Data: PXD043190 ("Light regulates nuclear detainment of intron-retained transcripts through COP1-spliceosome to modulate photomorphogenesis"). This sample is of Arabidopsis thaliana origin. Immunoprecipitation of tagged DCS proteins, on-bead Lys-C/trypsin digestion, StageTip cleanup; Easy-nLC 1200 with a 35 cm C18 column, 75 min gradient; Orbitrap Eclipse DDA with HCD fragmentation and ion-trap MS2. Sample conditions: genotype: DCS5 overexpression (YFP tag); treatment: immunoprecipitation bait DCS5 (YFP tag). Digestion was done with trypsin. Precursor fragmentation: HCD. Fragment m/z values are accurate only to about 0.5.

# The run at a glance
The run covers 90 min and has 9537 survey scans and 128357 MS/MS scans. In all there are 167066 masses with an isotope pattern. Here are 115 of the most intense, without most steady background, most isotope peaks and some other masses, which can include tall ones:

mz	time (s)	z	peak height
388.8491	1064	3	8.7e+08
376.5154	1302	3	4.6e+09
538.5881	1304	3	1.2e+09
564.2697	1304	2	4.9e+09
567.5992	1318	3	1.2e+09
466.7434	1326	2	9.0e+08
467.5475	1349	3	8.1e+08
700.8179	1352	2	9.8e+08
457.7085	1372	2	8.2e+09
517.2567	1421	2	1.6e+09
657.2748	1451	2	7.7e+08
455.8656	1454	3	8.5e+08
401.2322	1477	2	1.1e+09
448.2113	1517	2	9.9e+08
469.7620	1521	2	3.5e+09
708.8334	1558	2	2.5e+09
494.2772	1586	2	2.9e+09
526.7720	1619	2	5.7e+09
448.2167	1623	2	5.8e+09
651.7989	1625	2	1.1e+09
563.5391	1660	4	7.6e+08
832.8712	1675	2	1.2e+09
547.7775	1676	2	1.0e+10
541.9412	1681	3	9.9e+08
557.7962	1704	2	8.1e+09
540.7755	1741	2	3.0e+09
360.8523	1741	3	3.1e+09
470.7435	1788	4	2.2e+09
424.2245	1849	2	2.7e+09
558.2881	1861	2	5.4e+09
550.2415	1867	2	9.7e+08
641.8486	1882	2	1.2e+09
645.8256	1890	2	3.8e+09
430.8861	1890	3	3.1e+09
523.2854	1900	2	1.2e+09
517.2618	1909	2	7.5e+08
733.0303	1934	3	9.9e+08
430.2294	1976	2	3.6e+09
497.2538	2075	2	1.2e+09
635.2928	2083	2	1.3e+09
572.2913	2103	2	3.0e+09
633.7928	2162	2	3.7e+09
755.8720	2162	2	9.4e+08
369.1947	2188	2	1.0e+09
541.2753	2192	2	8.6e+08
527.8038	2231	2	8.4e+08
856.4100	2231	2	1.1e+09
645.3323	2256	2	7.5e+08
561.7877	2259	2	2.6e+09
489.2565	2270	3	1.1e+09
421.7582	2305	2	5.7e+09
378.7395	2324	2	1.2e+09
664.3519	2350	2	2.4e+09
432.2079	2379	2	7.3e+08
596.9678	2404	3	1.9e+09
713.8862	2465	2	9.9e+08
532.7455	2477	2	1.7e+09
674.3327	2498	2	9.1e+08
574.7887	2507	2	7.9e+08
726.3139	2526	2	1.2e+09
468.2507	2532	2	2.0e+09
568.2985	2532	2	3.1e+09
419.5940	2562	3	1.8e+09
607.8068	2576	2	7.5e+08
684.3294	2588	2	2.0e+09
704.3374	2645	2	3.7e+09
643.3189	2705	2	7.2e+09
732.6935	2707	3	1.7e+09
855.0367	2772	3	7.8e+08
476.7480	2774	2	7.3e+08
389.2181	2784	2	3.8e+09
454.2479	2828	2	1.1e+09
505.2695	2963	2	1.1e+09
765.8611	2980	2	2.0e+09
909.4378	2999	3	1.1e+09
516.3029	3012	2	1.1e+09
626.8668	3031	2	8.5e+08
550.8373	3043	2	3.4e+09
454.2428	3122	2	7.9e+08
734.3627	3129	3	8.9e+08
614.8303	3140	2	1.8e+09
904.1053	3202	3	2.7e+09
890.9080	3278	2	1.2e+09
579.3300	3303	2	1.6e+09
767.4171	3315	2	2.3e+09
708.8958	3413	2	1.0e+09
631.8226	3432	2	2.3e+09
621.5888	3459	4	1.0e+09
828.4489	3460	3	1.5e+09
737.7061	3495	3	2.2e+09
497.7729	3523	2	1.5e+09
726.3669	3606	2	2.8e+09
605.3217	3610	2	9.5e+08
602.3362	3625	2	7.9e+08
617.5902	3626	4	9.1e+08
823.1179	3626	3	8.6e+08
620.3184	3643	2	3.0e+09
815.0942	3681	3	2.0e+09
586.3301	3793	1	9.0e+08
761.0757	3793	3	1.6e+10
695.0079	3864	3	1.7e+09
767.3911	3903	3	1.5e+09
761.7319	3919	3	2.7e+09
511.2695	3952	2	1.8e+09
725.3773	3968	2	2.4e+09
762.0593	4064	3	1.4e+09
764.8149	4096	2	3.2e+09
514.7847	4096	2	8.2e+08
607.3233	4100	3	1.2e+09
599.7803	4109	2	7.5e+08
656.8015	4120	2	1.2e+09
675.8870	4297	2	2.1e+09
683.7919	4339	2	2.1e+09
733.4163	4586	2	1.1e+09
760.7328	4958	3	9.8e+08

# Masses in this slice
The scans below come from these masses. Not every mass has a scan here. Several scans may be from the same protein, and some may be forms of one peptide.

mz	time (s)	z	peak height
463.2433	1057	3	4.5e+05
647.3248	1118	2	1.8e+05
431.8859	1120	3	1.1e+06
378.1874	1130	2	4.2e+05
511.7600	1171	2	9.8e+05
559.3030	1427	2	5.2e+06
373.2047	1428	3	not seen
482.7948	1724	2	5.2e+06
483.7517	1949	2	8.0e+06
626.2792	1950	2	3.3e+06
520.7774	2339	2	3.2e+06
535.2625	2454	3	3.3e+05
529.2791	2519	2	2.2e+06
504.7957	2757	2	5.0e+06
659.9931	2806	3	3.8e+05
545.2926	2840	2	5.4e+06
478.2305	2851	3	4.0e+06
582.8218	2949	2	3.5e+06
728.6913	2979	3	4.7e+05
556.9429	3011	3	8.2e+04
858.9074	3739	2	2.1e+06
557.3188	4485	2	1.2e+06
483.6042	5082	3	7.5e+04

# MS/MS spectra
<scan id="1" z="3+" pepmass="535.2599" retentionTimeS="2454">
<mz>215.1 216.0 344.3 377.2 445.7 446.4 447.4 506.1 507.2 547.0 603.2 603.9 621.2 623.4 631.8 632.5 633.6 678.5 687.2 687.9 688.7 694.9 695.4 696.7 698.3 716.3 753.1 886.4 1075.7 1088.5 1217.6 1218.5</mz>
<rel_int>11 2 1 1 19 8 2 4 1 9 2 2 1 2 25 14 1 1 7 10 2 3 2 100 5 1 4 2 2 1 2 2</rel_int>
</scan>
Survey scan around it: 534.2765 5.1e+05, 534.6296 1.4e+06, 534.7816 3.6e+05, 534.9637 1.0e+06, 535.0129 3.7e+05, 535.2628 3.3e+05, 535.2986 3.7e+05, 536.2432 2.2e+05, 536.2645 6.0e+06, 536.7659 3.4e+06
Leading candidate: unassigned

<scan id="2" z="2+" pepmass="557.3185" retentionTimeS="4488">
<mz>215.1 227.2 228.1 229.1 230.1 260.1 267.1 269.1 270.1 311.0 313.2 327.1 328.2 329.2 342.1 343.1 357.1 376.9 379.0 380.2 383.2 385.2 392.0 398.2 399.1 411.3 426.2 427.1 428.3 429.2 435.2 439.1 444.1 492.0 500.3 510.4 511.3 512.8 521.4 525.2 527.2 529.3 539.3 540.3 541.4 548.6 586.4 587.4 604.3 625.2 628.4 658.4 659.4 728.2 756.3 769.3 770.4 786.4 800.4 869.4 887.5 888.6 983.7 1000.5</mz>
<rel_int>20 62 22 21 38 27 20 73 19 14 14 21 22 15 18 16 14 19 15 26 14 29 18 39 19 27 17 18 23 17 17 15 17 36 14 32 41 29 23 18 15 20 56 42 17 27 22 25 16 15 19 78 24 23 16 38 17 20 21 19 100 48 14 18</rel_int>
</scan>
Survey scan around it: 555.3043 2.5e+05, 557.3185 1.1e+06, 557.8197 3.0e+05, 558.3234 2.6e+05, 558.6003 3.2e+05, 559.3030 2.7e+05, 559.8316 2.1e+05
Leading candidate: LLTQFLEHL - 0.99
From: Clathrin heavy chain 1 (CHC1, Q0WNJ6) (or a close relative)
Explained peaks:
y7+ 887.5
y5+ 658.4
y2+ 269.1
b2+ 227.2
y7+ iso1 888.6
y4+ 511.3
y3+ 398.2
y6-NH3+ 769.3
b8++ or y8-H2O++ 492.0
precursor-H2O++ 548.6
y3-H2O+ 380.2
y5+ iso1 659.4
a4+ 428.3
b3+ 328.2
y6+ 786.4
y8+ 1000.5
y6-NH3+ iso1 770.4

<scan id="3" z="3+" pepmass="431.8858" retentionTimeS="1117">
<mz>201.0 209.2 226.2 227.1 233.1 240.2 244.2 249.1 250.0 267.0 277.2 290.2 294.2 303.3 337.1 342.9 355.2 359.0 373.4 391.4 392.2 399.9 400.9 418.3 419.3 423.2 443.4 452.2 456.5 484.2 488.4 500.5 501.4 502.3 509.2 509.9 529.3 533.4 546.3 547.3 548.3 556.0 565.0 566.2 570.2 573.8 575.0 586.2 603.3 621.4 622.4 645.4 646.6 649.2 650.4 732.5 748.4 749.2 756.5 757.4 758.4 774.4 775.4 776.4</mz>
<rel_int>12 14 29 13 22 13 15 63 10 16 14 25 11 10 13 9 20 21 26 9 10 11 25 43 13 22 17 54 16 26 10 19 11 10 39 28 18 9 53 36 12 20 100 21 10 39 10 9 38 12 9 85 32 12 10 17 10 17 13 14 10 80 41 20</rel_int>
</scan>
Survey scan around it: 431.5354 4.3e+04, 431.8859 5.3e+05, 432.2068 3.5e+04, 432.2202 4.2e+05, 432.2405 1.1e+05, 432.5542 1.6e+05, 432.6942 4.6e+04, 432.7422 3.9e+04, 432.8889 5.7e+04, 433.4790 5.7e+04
Leading candidate: FEDKEVQKDR - 0.99
From: Heat shock 70 kDa protein BIP1 (BIP1, Q9LKR3) (or a close relative)
Explained peaks:
y5+ 645.4
y6+ 774.4
a2+ 249.1
y7++ 452.2
y4+ 546.3
y3+ 418.3
y6+ iso1 775.4
y8++ 509.2
y9++ 573.8
y2+ 290.2
y4-NH3+ 529.3
b2+ 277.2
y3+ iso1 419.3
b5+ 649.2
b6+ 748.4
b3+ 392.2

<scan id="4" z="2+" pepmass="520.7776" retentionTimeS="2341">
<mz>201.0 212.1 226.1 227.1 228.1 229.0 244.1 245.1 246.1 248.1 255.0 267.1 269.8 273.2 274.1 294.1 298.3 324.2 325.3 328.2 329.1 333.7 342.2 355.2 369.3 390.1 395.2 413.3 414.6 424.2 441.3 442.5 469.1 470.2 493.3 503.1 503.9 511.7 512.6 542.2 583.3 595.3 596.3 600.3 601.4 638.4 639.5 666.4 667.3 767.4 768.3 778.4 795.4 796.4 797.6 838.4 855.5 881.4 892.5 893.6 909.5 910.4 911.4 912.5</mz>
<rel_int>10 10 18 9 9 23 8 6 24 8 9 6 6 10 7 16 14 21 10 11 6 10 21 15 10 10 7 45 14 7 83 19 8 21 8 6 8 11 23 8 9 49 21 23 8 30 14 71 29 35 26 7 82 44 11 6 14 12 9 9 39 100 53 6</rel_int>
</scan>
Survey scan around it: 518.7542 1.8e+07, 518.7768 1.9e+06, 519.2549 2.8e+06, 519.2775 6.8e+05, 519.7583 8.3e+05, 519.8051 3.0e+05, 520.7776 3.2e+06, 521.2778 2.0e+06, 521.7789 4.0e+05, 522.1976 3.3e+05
Leading candidate: RGNLPGAENL - 0.99
From: Clathrin heavy chain 1 (CHC1, Q0WNJ6) (or a close relative)
Explained peaks:
b4+ 441.3
b8+ 795.4
b7+ 666.4
b6+ 595.3
b8+ iso1 796.4
b9+ 909.5
a7+ 638.4
b7+ iso1 667.3
y2+ 246.1
y6+ 600.3
b6+ iso1 596.3
b4+ iso1 442.5
a9+ 881.4
b3+ 328.2
precursor-H2O++ 511.7
y6-NH3+ 583.3
b9-NH3+ 892.5
y2-H2O+ 228.1
y6+ iso1 601.4
b4-NH3+ 424.2
b8-NH3+ 778.4
b5++ 269.8
y5+ 503.1

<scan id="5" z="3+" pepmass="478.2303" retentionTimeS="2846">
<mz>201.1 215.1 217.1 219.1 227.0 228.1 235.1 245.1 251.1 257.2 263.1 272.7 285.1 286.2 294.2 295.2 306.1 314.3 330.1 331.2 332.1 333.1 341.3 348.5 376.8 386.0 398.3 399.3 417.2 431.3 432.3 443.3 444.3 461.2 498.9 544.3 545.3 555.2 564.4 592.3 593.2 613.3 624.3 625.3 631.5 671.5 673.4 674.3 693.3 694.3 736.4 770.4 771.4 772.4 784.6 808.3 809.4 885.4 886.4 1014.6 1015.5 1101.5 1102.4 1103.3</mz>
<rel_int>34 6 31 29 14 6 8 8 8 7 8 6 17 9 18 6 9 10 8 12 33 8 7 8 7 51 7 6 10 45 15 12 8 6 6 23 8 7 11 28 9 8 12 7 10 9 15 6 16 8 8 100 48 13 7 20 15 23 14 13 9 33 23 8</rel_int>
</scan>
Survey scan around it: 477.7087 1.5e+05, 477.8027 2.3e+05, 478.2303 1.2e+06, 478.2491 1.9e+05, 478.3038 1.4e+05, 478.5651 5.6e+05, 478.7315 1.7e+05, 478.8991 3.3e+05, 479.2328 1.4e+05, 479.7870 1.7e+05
Leading candidate: LSMSEDPEIHFK - 0.99
From: Clathrin heavy chain 1 (CHC1, Q0WNJ6) (or a close relative)
Explained peaks:
y6+ 770.4
y6++ 386.0
y6+ iso1 771.4
y3+ 431.3
b2+ 201.1
b6++ or b3+ 332.1
y9+ 1101.5
y9+ iso1 1102.4
y4+ 544.3
y7+ 885.4
y2+ 294.2
y5+ 673.4
y3+ iso1 432.3
y7+ iso1 886.4
y8+ 1014.6
y7++ 443.3
y8+ iso1 1015.5
y4+ iso1 545.3
y6-H2O++ 376.8
y4++ 272.7
y5+ iso1 674.3
y8-H2O++ 498.9

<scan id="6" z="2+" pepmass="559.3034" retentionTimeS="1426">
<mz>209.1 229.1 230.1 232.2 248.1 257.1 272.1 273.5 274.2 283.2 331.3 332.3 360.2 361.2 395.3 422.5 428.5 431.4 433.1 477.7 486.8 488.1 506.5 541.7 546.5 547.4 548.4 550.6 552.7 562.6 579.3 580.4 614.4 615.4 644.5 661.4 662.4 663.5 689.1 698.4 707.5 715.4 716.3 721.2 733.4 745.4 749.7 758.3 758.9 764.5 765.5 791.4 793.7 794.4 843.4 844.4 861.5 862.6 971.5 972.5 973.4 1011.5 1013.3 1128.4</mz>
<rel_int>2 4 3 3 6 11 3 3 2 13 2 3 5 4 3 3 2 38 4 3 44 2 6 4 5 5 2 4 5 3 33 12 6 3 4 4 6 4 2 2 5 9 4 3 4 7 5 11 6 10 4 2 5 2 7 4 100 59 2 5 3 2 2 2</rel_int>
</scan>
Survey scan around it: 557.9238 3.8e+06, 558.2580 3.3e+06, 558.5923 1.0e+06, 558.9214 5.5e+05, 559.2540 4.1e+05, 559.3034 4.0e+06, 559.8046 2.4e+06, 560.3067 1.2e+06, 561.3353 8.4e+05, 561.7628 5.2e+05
Leading candidate: GAQPGKPSFTK - 0.99
From: Clathrin heavy chain 1 (CHC1, Q0WNJ6) (or a close relative)
Explained peaks:
y8+ 861.5
y8+ iso1 862.6
y8++ 431.4
y5+ 579.3
y5+ iso1 580.4
b3+ 257.1
y7+ 764.5
y8-H2O+ 843.4
y2+ 248.1
y6+ 707.5
y7+ iso1 765.5
a3+ 229.1
y3+ 395.3
b10+ 971.5

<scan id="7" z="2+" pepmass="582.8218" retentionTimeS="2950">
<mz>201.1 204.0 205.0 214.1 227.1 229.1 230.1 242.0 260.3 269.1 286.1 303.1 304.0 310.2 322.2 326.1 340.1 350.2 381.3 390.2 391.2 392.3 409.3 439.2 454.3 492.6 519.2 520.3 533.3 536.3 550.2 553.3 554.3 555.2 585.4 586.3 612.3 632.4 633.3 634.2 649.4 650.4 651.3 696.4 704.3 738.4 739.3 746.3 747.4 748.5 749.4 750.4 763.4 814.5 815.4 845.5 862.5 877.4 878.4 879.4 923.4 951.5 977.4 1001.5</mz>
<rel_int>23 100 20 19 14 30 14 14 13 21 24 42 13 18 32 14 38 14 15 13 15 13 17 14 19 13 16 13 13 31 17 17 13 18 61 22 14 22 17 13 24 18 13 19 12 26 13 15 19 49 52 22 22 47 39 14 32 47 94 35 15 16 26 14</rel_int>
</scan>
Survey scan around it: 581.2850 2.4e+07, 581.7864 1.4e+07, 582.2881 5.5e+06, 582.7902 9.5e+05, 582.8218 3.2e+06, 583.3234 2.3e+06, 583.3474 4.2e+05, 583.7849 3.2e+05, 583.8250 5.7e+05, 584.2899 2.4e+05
Leading candidate: VNPGNAPLVVGQ - 0.99
From: Clathrin heavy chain 1 (CHC1, Q0WNJ6) (or a close relative)
Explained peaks:
y2+ 204.0
y3+ 303.1
a4+ 340.1
b9+ 862.5
y3-NH3+ 286.1
b8+ 763.4
b7-H2O+ 632.4
b2+ 214.1
a5+ 454.3
b6+ 553.3
y10+ 951.5
b8-NH3+ 746.3
b9-NH3+ 845.5
y6+ 612.3
b11-NH3+ 1001.5
b4-H2O+ 350.2

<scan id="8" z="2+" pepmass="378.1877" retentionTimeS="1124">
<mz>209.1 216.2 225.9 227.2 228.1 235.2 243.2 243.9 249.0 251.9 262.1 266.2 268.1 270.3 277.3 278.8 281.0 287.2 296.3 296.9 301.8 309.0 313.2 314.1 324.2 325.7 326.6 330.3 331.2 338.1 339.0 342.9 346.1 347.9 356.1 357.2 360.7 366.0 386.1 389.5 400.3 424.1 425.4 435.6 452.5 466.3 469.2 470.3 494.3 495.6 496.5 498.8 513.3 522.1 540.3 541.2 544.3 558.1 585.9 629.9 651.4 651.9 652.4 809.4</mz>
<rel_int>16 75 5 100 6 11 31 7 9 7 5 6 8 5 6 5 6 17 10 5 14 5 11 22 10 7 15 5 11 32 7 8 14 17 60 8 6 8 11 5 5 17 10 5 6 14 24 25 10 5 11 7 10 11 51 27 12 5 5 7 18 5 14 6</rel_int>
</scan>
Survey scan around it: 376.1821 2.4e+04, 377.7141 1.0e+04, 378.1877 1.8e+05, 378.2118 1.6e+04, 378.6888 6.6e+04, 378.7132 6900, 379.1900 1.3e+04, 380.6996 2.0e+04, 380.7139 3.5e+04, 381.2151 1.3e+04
Leading candidate: SQALEAH - 0.90
From: Clathrin heavy chain 1 (CHC1, Q0WNJ6) (or a close relative)
Explained peaks:
y2+ 227.2
b2+ 216.2
y3+ 356.1
y5+ 540.3
y4+ 469.2
y6-NH3+ 651.4
b3+ 287.2
y2-H2O+ 209.1
y4++ 235.2
y3+ iso1 357.2
b3-NH3+ 270.3
b4+ 400.3

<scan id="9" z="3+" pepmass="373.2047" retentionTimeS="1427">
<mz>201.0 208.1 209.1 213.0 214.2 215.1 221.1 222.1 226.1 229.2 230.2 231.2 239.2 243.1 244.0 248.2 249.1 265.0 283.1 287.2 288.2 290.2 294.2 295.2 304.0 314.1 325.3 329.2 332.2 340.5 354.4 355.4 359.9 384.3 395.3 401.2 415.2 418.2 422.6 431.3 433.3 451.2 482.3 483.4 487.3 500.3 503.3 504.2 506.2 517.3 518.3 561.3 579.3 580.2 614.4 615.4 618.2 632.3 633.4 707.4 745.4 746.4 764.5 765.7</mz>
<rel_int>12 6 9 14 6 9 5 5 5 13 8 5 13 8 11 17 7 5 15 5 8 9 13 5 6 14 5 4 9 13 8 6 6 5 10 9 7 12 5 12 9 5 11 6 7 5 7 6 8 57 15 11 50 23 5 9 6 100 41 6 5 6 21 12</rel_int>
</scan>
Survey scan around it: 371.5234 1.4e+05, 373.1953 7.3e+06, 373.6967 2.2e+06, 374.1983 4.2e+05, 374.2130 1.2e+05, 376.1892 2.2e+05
Same neutral mass as scan 6, at another charge and at about the same time. Shared peaks include that scan's y2+, y3+, y5+, y6+, y7+ and y8++.
Leading candidate: GAQPGKPSFTK - 0.99
From: Clathrin heavy chain 1 (CHC1, Q0WNJ6) (or a close relative)
Explained peaks:
y5+ 579.3
y5+ iso1 580.2
y7+ 764.5
y2+ 248.2
b3-H2O+ 239.2
a3+ 229.2
y8++ 431.3
y4+ 482.3
y5-H2O+ 561.3
y3+ 395.3
y5++ 290.2
y6+ 707.4
y7-H2O+ 746.4

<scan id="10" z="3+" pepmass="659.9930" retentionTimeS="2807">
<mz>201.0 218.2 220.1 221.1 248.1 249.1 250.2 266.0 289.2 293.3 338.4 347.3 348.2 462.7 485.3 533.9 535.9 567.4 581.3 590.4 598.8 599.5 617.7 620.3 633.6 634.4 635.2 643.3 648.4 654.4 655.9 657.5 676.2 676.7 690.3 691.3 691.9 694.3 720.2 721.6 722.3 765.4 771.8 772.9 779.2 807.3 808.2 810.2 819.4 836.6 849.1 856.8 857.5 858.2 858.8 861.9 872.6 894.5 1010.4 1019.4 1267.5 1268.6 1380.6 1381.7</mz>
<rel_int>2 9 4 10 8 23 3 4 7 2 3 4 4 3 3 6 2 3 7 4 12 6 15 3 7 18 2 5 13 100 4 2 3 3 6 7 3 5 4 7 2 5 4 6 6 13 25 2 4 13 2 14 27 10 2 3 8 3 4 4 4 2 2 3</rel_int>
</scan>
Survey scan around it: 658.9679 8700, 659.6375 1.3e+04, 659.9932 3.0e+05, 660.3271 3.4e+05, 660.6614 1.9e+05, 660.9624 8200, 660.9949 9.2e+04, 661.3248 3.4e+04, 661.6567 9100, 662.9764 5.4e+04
Leading candidate: QHVGDRLYDEALYEAAK - 0.99
From: Clathrin heavy chain 1 (CHC1, Q0WNJ6) (or a close relative)
Explained peaks:
precursor-H2O+++ 654.4
b2-NH3+ 249.1
y16+++ 617.7
y15++ 856.8
b14-H2O++ 836.6
y14++ 807.3
b10-NH3++ or b10-H2O++ 598.8
y2+ 218.2
b2-H2O+ 248.1
y12++ 721.6
y3+ 289.2
y5+ 581.3
y13++ 779.2
y6+ 694.3
y7+ 765.4
b2+ 266.0
y8+ 894.5
b8++ 485.3

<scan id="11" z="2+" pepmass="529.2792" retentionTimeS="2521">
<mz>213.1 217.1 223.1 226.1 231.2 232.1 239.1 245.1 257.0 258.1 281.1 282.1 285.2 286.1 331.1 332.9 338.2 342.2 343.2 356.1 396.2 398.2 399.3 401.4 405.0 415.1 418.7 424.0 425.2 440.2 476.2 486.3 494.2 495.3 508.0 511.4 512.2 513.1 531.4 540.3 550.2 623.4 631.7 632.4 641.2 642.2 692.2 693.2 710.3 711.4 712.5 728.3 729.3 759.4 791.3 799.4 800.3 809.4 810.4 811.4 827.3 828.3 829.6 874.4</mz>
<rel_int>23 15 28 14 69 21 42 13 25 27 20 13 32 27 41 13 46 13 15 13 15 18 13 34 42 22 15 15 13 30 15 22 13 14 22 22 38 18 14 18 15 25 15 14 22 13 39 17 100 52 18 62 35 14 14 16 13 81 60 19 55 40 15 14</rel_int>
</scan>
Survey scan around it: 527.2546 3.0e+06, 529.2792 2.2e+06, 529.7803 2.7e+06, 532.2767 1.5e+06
Leading candidate: ETAPQNSVVI - 0.98
From: Clathrin heavy chain 1 (CHC1, Q0WNJ6)
Explained peaks:
b7-H2O+ 710.3
b8-H2O+ 809.4
y2+ 231.2
b7+ 728.3
b8+ or y8+ 827.3
b7-H2O+ iso1 711.4
b7+ iso1 729.3
b6-H2O+ 623.4
b2-H2O+ 213.1
b6+ 641.2
y5+ 531.4

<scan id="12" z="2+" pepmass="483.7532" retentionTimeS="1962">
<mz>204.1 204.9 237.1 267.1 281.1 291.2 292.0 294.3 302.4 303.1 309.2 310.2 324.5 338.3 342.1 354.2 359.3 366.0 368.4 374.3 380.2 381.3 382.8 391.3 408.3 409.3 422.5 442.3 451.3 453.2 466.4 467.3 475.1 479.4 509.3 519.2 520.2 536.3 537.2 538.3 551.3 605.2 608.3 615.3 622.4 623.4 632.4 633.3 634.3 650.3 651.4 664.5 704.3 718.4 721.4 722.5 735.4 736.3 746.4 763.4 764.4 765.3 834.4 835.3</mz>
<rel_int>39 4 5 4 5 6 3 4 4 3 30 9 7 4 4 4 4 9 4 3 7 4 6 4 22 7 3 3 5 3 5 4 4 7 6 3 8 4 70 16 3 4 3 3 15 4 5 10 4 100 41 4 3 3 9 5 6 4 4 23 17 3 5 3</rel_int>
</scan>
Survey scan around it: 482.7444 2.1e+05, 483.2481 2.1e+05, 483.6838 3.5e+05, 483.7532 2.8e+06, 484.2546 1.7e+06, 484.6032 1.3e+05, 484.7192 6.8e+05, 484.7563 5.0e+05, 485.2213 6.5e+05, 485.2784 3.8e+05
Leading candidate: NGHVEIIAN - 0.99
From: Heat shock 70 kDa protein BIP1 (BIP1, Q9LKR3) (or a close relative)
Explained peaks:
b6+ 650.3
b5+ 537.2
b6+ iso1 651.4
y2+ 204.1
b3+ 309.2
b7+ 763.4
b4+ 408.3
b5+ iso1 538.3
a6+ 622.4
b6-NH3+ 633.3
b5-NH3+ 520.2
a4+ 380.2
b4+ iso1 409.3
b3-H2O+ 291.2
a5+ 509.3
b6-H2O+ 632.4
a3+ 281.1
b7-NH3+ 746.4
b6-NH3+ iso1 634.3
b4-NH3+ 391.3
b5-H2O+ 519.2

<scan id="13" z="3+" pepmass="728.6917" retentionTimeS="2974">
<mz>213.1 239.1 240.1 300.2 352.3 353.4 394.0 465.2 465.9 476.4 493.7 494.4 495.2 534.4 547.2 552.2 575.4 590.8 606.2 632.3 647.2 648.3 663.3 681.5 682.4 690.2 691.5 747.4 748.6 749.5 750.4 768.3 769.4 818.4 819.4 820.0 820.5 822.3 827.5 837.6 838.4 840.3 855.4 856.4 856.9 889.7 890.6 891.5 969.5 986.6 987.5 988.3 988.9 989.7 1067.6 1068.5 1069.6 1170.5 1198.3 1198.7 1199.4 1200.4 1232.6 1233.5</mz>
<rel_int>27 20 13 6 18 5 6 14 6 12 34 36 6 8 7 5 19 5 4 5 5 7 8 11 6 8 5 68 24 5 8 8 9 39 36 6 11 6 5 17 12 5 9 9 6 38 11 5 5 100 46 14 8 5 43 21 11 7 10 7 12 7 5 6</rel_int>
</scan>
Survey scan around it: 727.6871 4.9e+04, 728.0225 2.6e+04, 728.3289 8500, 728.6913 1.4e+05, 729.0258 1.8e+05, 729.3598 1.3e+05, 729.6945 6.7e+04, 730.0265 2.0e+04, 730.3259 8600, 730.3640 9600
Leading candidate: THIISESSPDMPAAGDVTLSR - 0.99
From: Phosphoinositide phosphatase SAC4 (SAC4, Q7XZU1)
Explained peaks:
y10+ 986.6
y7+ 747.4
y10+ iso1 987.5
b10+ 1067.6
y8+ 818.4
y9+ 889.7
y10++ 493.7
y7+ iso1 748.6
b10+ iso1 1068.5
b2+ or y4++ 239.1
y5+ 575.4
b3+ 352.3
b8-H2O+ 837.6
b4+ 465.2
y4+ 476.4
y9+ iso1 890.6
b6+ 681.5
b8+ or b17++ 855.4
b7+ 768.3
b10++ or b5-H2O+ 534.4
b6-H2O+ 663.3
b7-H2O+ 750.4
b12++ 648.3
b11+ 1198.7
b6+ iso1 682.4
a8+ 827.5
y12+ 1232.6
b3+ iso1 353.4
b5+ 552.2

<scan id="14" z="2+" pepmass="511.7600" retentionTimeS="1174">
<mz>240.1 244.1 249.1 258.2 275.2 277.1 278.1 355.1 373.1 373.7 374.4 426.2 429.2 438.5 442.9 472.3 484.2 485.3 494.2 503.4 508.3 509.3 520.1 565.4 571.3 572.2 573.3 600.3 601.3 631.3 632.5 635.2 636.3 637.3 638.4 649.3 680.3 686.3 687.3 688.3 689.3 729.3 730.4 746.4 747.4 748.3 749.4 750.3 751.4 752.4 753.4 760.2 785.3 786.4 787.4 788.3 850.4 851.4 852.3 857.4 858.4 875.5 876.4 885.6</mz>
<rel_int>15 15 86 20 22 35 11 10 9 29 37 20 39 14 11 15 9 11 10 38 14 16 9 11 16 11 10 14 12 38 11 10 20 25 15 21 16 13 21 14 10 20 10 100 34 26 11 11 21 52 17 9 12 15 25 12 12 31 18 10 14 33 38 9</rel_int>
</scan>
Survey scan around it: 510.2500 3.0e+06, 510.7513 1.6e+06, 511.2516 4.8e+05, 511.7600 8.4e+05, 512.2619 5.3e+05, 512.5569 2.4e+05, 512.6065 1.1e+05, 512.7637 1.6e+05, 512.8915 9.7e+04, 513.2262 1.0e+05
Relative to scan 3, this peptide measures about 271.13 Da lighter. Recurring here: scan 3's b2+ and b5+. Shifted by that mass, divided by the ion's charge: scan 3's y4+ to 275.2 (y2+ here), y5+ to 374.4 (y3+ here), y8++ to 373.7 (y6++ here).
Leading candidate: FEDKEVQK - 0.99
From: Heat shock 70 kDa protein BIP1 (BIP1, Q9LKR3) (or a close relative)
Explained peaks:
y6+ 746.4
a2+ 249.1
y5+ or b5-H2O+ 631.3
b7+ 876.4
y3+ 374.4
b2+ 277.1
y6+ iso1 747.4
y7+ 875.5
y6++ 373.7
y2+ 275.2
b5+ 649.3
y2-NH3+ 258.2
b7-H2O+ or y7-NH3+ 858.4
y4-H2O+ 485.3
y7-H2O+ 857.4

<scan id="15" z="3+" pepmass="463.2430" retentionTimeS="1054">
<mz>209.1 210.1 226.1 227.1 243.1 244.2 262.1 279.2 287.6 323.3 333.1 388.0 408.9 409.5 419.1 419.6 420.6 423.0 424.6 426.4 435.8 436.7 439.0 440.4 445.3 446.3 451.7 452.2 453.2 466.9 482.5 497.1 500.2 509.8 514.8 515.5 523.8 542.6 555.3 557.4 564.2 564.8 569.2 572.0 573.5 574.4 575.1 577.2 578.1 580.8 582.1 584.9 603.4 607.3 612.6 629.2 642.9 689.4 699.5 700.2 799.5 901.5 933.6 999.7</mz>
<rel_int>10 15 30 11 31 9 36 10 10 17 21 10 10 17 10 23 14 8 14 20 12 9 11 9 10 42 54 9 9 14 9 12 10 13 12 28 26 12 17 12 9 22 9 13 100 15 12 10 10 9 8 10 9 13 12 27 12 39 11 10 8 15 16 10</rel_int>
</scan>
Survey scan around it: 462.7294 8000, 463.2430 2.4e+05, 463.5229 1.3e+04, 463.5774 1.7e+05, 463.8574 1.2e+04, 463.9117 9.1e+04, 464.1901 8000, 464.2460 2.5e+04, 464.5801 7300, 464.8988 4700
Leading candidate: NQVNDKDKLADK - 0.99
From: Heat shock 70 kDa protein BIP1 (BIP1, Q9LKR3)
Explained peaks:
y10++ 573.5
y4+ 446.3
y6+ 689.4
y2+ 262.1
b2+ 243.1
b2-NH3+ 226.1
y9++ 523.8
y3+ 333.1
y7++ 409.5
y5+ 574.4
y8++ 466.9

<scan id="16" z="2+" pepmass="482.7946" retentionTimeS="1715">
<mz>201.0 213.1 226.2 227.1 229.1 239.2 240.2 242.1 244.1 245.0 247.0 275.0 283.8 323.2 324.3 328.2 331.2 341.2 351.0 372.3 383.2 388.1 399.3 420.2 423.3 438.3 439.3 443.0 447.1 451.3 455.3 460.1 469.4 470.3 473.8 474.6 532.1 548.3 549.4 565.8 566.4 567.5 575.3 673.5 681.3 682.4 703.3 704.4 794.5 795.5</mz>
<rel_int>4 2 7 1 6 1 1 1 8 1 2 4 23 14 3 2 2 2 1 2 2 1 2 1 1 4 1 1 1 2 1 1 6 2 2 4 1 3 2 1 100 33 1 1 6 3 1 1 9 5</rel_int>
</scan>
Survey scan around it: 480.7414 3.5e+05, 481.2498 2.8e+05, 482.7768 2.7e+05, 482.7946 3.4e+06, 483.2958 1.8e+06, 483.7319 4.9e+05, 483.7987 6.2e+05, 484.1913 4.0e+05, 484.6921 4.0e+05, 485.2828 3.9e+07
Leading candidate: AVLDPPKPK - 0.99
From: Large ribosomal subunit protein uL1c (RPL1, Q9LY66)
Explained peaks:
y5+ 566.4
y5+ iso1 567.5
y5++ 283.8
y7+ 794.5
y2+ 244.1
y2-H2O+ 226.2
y6+ 681.3
y4+ 469.4
y7+ iso1 795.5
y8-H2O++ 438.3
y6+ iso1 682.4
y3+ 372.3
y4+ iso1 470.3

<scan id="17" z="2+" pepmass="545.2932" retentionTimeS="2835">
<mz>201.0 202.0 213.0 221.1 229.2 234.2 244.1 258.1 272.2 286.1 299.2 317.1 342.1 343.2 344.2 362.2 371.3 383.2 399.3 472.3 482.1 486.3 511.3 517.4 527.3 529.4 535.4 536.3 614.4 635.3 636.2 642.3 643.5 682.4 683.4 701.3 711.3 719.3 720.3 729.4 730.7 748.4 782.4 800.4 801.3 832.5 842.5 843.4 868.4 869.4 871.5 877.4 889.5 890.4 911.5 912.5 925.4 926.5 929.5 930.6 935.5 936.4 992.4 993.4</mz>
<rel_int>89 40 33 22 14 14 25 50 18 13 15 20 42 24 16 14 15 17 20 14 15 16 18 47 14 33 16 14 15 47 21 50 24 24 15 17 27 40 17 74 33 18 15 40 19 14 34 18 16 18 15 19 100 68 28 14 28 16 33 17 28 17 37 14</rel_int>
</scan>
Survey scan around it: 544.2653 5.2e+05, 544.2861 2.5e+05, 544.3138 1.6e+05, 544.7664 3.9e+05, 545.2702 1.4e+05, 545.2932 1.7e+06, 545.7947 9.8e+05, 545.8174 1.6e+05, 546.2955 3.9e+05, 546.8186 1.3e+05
Leading candidate: SLGLDKDLSAA - 0.99
From: Peroxiredoxin-2F, mitochondrial (PRXIIF, Q9M7T0)
Explained peaks:
y9+ 889.5
b2+ 201.0
b7+ 729.4
y9+ iso1 890.4
b3+ 258.1
y7+ 719.3
b8+ 842.5
b9+ 929.5
b9-H2O+ 911.5
b7-H2O+ 711.3
b8+ iso1 843.4
y7-H2O+ or a7+ 701.3
y7+ iso1 720.3
b9+ iso1 930.6
b5+ 486.3
y9-H2O+ 871.5
b6+ 614.4
b4+ 371.3
y8+ 832.5
b9-H2O+ iso1 912.5

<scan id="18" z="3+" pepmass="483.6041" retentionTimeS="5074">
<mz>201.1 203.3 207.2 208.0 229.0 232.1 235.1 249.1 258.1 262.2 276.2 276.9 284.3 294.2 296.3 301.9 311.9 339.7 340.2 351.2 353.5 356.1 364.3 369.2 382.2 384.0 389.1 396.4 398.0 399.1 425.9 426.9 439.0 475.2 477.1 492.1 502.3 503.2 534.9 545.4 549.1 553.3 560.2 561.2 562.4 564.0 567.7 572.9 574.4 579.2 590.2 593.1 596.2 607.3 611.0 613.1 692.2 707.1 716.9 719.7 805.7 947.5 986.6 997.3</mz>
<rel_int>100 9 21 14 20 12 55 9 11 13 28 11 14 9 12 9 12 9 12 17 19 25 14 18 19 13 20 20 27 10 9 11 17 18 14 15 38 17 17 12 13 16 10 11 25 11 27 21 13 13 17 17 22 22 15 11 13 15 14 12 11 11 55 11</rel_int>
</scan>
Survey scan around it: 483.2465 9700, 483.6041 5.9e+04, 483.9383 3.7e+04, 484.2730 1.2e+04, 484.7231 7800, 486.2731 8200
Leading candidate: DLPHELIELLEK - 0.99
From: Clathrin heavy chain 1 (CHC1, Q0WNJ6) (or a close relative)
Explained peaks:
a2+ 201.1
y8+ 986.6
y4+ 502.3
y2+ 276.2
y9++ 562.4
y3+ 389.1
b2+ 229.0
b6++ 353.5
y4+ iso1 503.2
y10++ 611.0
b4++ 232.1
b8+ 947.5
y2-H2O+ 258.1

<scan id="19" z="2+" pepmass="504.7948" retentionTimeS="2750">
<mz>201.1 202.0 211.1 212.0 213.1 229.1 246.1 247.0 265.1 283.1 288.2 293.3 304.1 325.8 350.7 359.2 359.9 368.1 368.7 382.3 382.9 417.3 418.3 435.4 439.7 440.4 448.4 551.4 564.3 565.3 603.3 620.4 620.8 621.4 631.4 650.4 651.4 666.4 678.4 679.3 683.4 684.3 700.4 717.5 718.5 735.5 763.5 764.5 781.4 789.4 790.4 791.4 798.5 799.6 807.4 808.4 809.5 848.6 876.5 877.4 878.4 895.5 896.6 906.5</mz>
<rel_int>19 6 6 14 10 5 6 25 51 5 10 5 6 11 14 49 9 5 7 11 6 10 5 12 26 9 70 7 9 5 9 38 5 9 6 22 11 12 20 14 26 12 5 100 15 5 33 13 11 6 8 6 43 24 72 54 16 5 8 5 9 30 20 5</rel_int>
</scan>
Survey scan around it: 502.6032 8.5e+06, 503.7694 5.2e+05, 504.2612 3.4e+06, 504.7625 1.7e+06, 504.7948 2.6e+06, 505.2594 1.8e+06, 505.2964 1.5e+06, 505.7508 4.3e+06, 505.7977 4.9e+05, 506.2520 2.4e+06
Leading candidate: LPDARPLIN - 0.98
From: Clathrin heavy chain 1 (CHC1, Q0WNJ6) (or a close relative)
Explained peaks:
y8++ 448.4
y3+ 359.2
y7+ 798.5
b7+ 763.5
y8+ 895.5
y6+ 683.4
y7+ iso1 799.6
b6+ 650.4
y8+ iso1 896.6
b7+ iso1 764.5
y6+ iso1 684.3
y6-NH3+ 666.4
b6+ iso1 651.4
b8+ 876.5
b2+ 211.1
y2+ 246.1
y2-NH3+ 229.1
a7+ 735.5
a8+ 848.6

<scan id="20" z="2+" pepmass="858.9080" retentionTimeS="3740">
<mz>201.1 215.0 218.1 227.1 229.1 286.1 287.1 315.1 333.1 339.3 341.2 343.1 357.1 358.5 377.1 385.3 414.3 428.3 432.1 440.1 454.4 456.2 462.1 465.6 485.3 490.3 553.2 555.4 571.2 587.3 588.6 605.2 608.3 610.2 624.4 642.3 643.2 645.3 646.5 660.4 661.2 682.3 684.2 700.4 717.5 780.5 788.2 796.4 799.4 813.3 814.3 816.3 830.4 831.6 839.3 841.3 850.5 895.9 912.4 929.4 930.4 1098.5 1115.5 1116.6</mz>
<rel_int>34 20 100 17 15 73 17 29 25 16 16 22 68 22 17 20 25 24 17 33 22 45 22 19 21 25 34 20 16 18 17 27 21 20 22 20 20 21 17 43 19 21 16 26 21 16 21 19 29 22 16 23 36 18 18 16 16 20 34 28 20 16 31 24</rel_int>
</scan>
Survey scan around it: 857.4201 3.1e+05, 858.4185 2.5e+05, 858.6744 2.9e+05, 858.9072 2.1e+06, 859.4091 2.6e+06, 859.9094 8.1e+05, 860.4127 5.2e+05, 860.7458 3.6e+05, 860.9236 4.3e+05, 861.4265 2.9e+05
Leading candidate: LDNFDGPAVGEVAVDAQ - 0.99
From: Clathrin heavy chain 1 (CHC1, Q0WNJ6)
Explained peaks:
y2+ 218.1
b8+ 830.4
b9-NH3+ 912.4
a2+ 201.1
b11+ 1115.5
a3+ or y3-H2O+ 315.1
b9+ 929.4
b5+ 605.2
y3+ 333.1
b4+ 490.3
b11+ iso1 1116.6
b3+ 343.1
b8-NH3+ 813.3
a4+ 462.1
b6-NH3+ 645.3
y8+ 788.2
b9+ iso1 930.4
b5-H2O+ 587.3
y4+ 432.1
b11-NH3+ 1098.5
b2+ 229.1

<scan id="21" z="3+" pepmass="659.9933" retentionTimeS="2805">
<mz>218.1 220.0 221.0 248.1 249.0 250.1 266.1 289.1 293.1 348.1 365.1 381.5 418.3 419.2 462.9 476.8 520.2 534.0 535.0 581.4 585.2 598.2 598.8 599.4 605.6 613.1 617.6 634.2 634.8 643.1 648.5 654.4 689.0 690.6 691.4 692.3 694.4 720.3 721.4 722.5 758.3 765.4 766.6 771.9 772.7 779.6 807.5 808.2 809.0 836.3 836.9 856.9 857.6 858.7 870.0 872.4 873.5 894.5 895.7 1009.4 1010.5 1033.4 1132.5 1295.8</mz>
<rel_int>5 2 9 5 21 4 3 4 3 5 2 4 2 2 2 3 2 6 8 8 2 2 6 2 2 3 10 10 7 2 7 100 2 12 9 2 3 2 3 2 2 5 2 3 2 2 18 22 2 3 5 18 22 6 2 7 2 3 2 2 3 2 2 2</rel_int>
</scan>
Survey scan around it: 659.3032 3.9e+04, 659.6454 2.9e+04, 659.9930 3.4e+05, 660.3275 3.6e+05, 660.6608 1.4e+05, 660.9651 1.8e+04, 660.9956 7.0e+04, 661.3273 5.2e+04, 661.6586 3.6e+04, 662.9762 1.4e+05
The same precursor as scan 10 and at about the same time. Recurring here: that scan's y5+, y6+, y7+, y8+, y12++, y14++, y15++ and y16+++.
Leading candidate: QHVGDRLYDEALYEAAK - 0.99
From: Clathrin heavy chain 1 (CHC1, Q0WNJ6) (or a close relative)
Explained peaks:
precursor-H2O+++ 654.4
b2-NH3+ 249.0
y15++ 856.9
y14++ 807.5
b12-H2O++ 690.6
y16+++ 617.6
y5+ 581.4
y2+ 218.1
b2-H2O+ 248.1
y7+ 765.4
y3+ 289.1
y6+ 694.4
y8+ 894.5
b2+ 266.1
y12++ 721.4
y4+ 418.3
y9+ 1009.4

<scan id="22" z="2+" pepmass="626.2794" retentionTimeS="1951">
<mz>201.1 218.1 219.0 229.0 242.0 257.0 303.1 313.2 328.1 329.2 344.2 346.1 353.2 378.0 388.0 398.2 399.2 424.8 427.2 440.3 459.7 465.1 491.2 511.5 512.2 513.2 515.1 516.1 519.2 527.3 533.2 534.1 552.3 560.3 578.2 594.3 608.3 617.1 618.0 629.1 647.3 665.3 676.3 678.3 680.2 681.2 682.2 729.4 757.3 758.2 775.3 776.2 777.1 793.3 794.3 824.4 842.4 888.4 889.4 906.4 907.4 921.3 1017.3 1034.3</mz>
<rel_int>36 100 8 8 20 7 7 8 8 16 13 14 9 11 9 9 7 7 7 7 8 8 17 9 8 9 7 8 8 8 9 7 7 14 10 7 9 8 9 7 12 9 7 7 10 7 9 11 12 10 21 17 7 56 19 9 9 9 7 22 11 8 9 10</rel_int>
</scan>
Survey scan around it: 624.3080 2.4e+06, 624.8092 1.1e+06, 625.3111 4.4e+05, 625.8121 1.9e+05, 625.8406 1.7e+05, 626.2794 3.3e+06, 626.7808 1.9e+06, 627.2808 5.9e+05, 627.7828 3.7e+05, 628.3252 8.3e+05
Leading candidate: IDDM(+15.99)SSQLQAQ - 0.99
From: Nascent polypeptide-associated complex subunit alpha-like protein 4 (At4g10480, Q9SZY1)
Explained peaks:
y2+ 218.1
b7+ 793.3
a2+ 201.1
b8+ 906.4
b7-H2O+ 775.3
b7+ iso1 794.3
b4+ 491.2
y3+ 346.1
b3+ 344.2
b6-H2O+ 647.3
b8+ iso1 907.4
b9+ 1034.3
b5+ 578.2
b8-H2O+ 888.4
b9-NH3+ 1017.3
b6+ 665.3
y3-H2O+ 328.1
b2+ 229.0

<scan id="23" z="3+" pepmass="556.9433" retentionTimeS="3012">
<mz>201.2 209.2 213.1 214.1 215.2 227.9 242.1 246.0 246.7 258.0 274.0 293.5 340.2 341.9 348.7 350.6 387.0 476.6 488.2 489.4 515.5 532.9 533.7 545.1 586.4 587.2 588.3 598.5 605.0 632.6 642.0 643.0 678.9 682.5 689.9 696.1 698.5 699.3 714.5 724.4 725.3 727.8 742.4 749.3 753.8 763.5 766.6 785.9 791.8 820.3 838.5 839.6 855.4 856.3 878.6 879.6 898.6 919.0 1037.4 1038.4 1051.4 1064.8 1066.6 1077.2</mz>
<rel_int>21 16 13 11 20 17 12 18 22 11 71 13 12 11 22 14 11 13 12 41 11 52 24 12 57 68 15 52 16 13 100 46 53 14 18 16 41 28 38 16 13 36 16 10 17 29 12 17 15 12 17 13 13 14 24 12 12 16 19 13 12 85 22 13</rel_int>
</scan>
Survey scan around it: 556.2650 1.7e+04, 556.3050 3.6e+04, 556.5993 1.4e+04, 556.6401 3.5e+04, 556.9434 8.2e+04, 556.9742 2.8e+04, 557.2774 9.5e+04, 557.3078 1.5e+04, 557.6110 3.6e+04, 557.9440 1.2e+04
Leading candidate: SGEISMGEDEKFLVK - 0.99
From: Phosphoinositide phosphatase SAC4 (SAC4, Q7XZU1)
Explained peaks:
y11++ 642.0
y9+ 1064.8
b3+ 274.0
b6-H2O+ 587.2
y9++ 532.9
y10++ 598.5
y12++ 698.5
y6+ 763.5
y7+ 878.6
y2+ or a3+ 246.0
y14++ 791.8
b6-H2O+ iso1 588.3
y7+ iso1 879.6

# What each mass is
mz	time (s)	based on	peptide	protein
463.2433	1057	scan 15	NQVNDKDKLADK	BIP1
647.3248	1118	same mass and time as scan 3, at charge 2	FEDKEVQKDR	BIP1 (or a close relative)
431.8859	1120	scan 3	FEDKEVQKDR	BIP1 (or a close relative)
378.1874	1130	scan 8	SQALEAH	CHC1 (or a close relative)
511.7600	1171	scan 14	FEDKEVQK	BIP1 (or a close relative)
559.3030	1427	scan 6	GAQPGKPSFTK	CHC1 (or a close relative)
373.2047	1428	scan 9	GAQPGKPSFTK	CHC1 (or a close relative)
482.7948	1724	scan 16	AVLDPPKPK	RPL1
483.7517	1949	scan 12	NGHVEIIAN	BIP1 (or a close relative)
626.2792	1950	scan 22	IDDM(+15.99)SSQLQAQ	At4g10480
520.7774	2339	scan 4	RGNLPGAENL	CHC1 (or a close relative)
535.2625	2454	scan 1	unlabelled	-
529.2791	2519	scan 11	ETAPQNSVVI	CHC1
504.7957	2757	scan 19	LPDARPLIN	CHC1 (or a close relative)
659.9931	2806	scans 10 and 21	QHVGDRLYDEALYEAAK	CHC1 (or a close relative)
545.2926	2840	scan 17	SLGLDKDLSAA	PRXIIF
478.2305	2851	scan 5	LSMSEDPEIHFK	CHC1 (or a close relative)
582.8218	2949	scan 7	VNPGNAPLVVGQ	CHC1 (or a close relative)
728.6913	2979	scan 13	THIISESSPDMPAAGDVTLSR	SAC4
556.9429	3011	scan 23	SGEISMGEDEKFLVK	SAC4
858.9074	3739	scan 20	LDNFDGPAVGEVAVDAQ	CHC1
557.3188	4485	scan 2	LLTQFLEHL	CHC1 (or a close relative)
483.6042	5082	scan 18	DLPHELIELLEK	CHC1 (or a close relative)

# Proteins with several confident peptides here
- Scans 2, 4, 5, 6, 7, 8, 9, 10, 11, 18, 19, 20 and 21: 11 peptides of Clathrin heavy chain 1 (CHC1, Q0WNJ6). These scans cover residues 43-52, 201-207, 248-258, 367-376, 733-744, 782-790, 821-832, 871-879, 1013-1024, 1061-1077 and 1213-1229 of its 1705 residues. 9 of the peptides could also come from a close relative.
- Scans 3, 12, 14 and 15: 4 peptides of Heat shock 70 kDa protein BIP1 (BIP1, Q9LKR3). These scans cover residues 54-62, 109-118 and 582-593 of its 669 residues. 3 of the peptides could also come from a close relative.
- Scans 13 and 23: 2 peptides of Phosphoinositide phosphatase SAC4 (SAC4, Q7XZU1). These scans cover residues 625-639 and 679-699 of its 831 residues.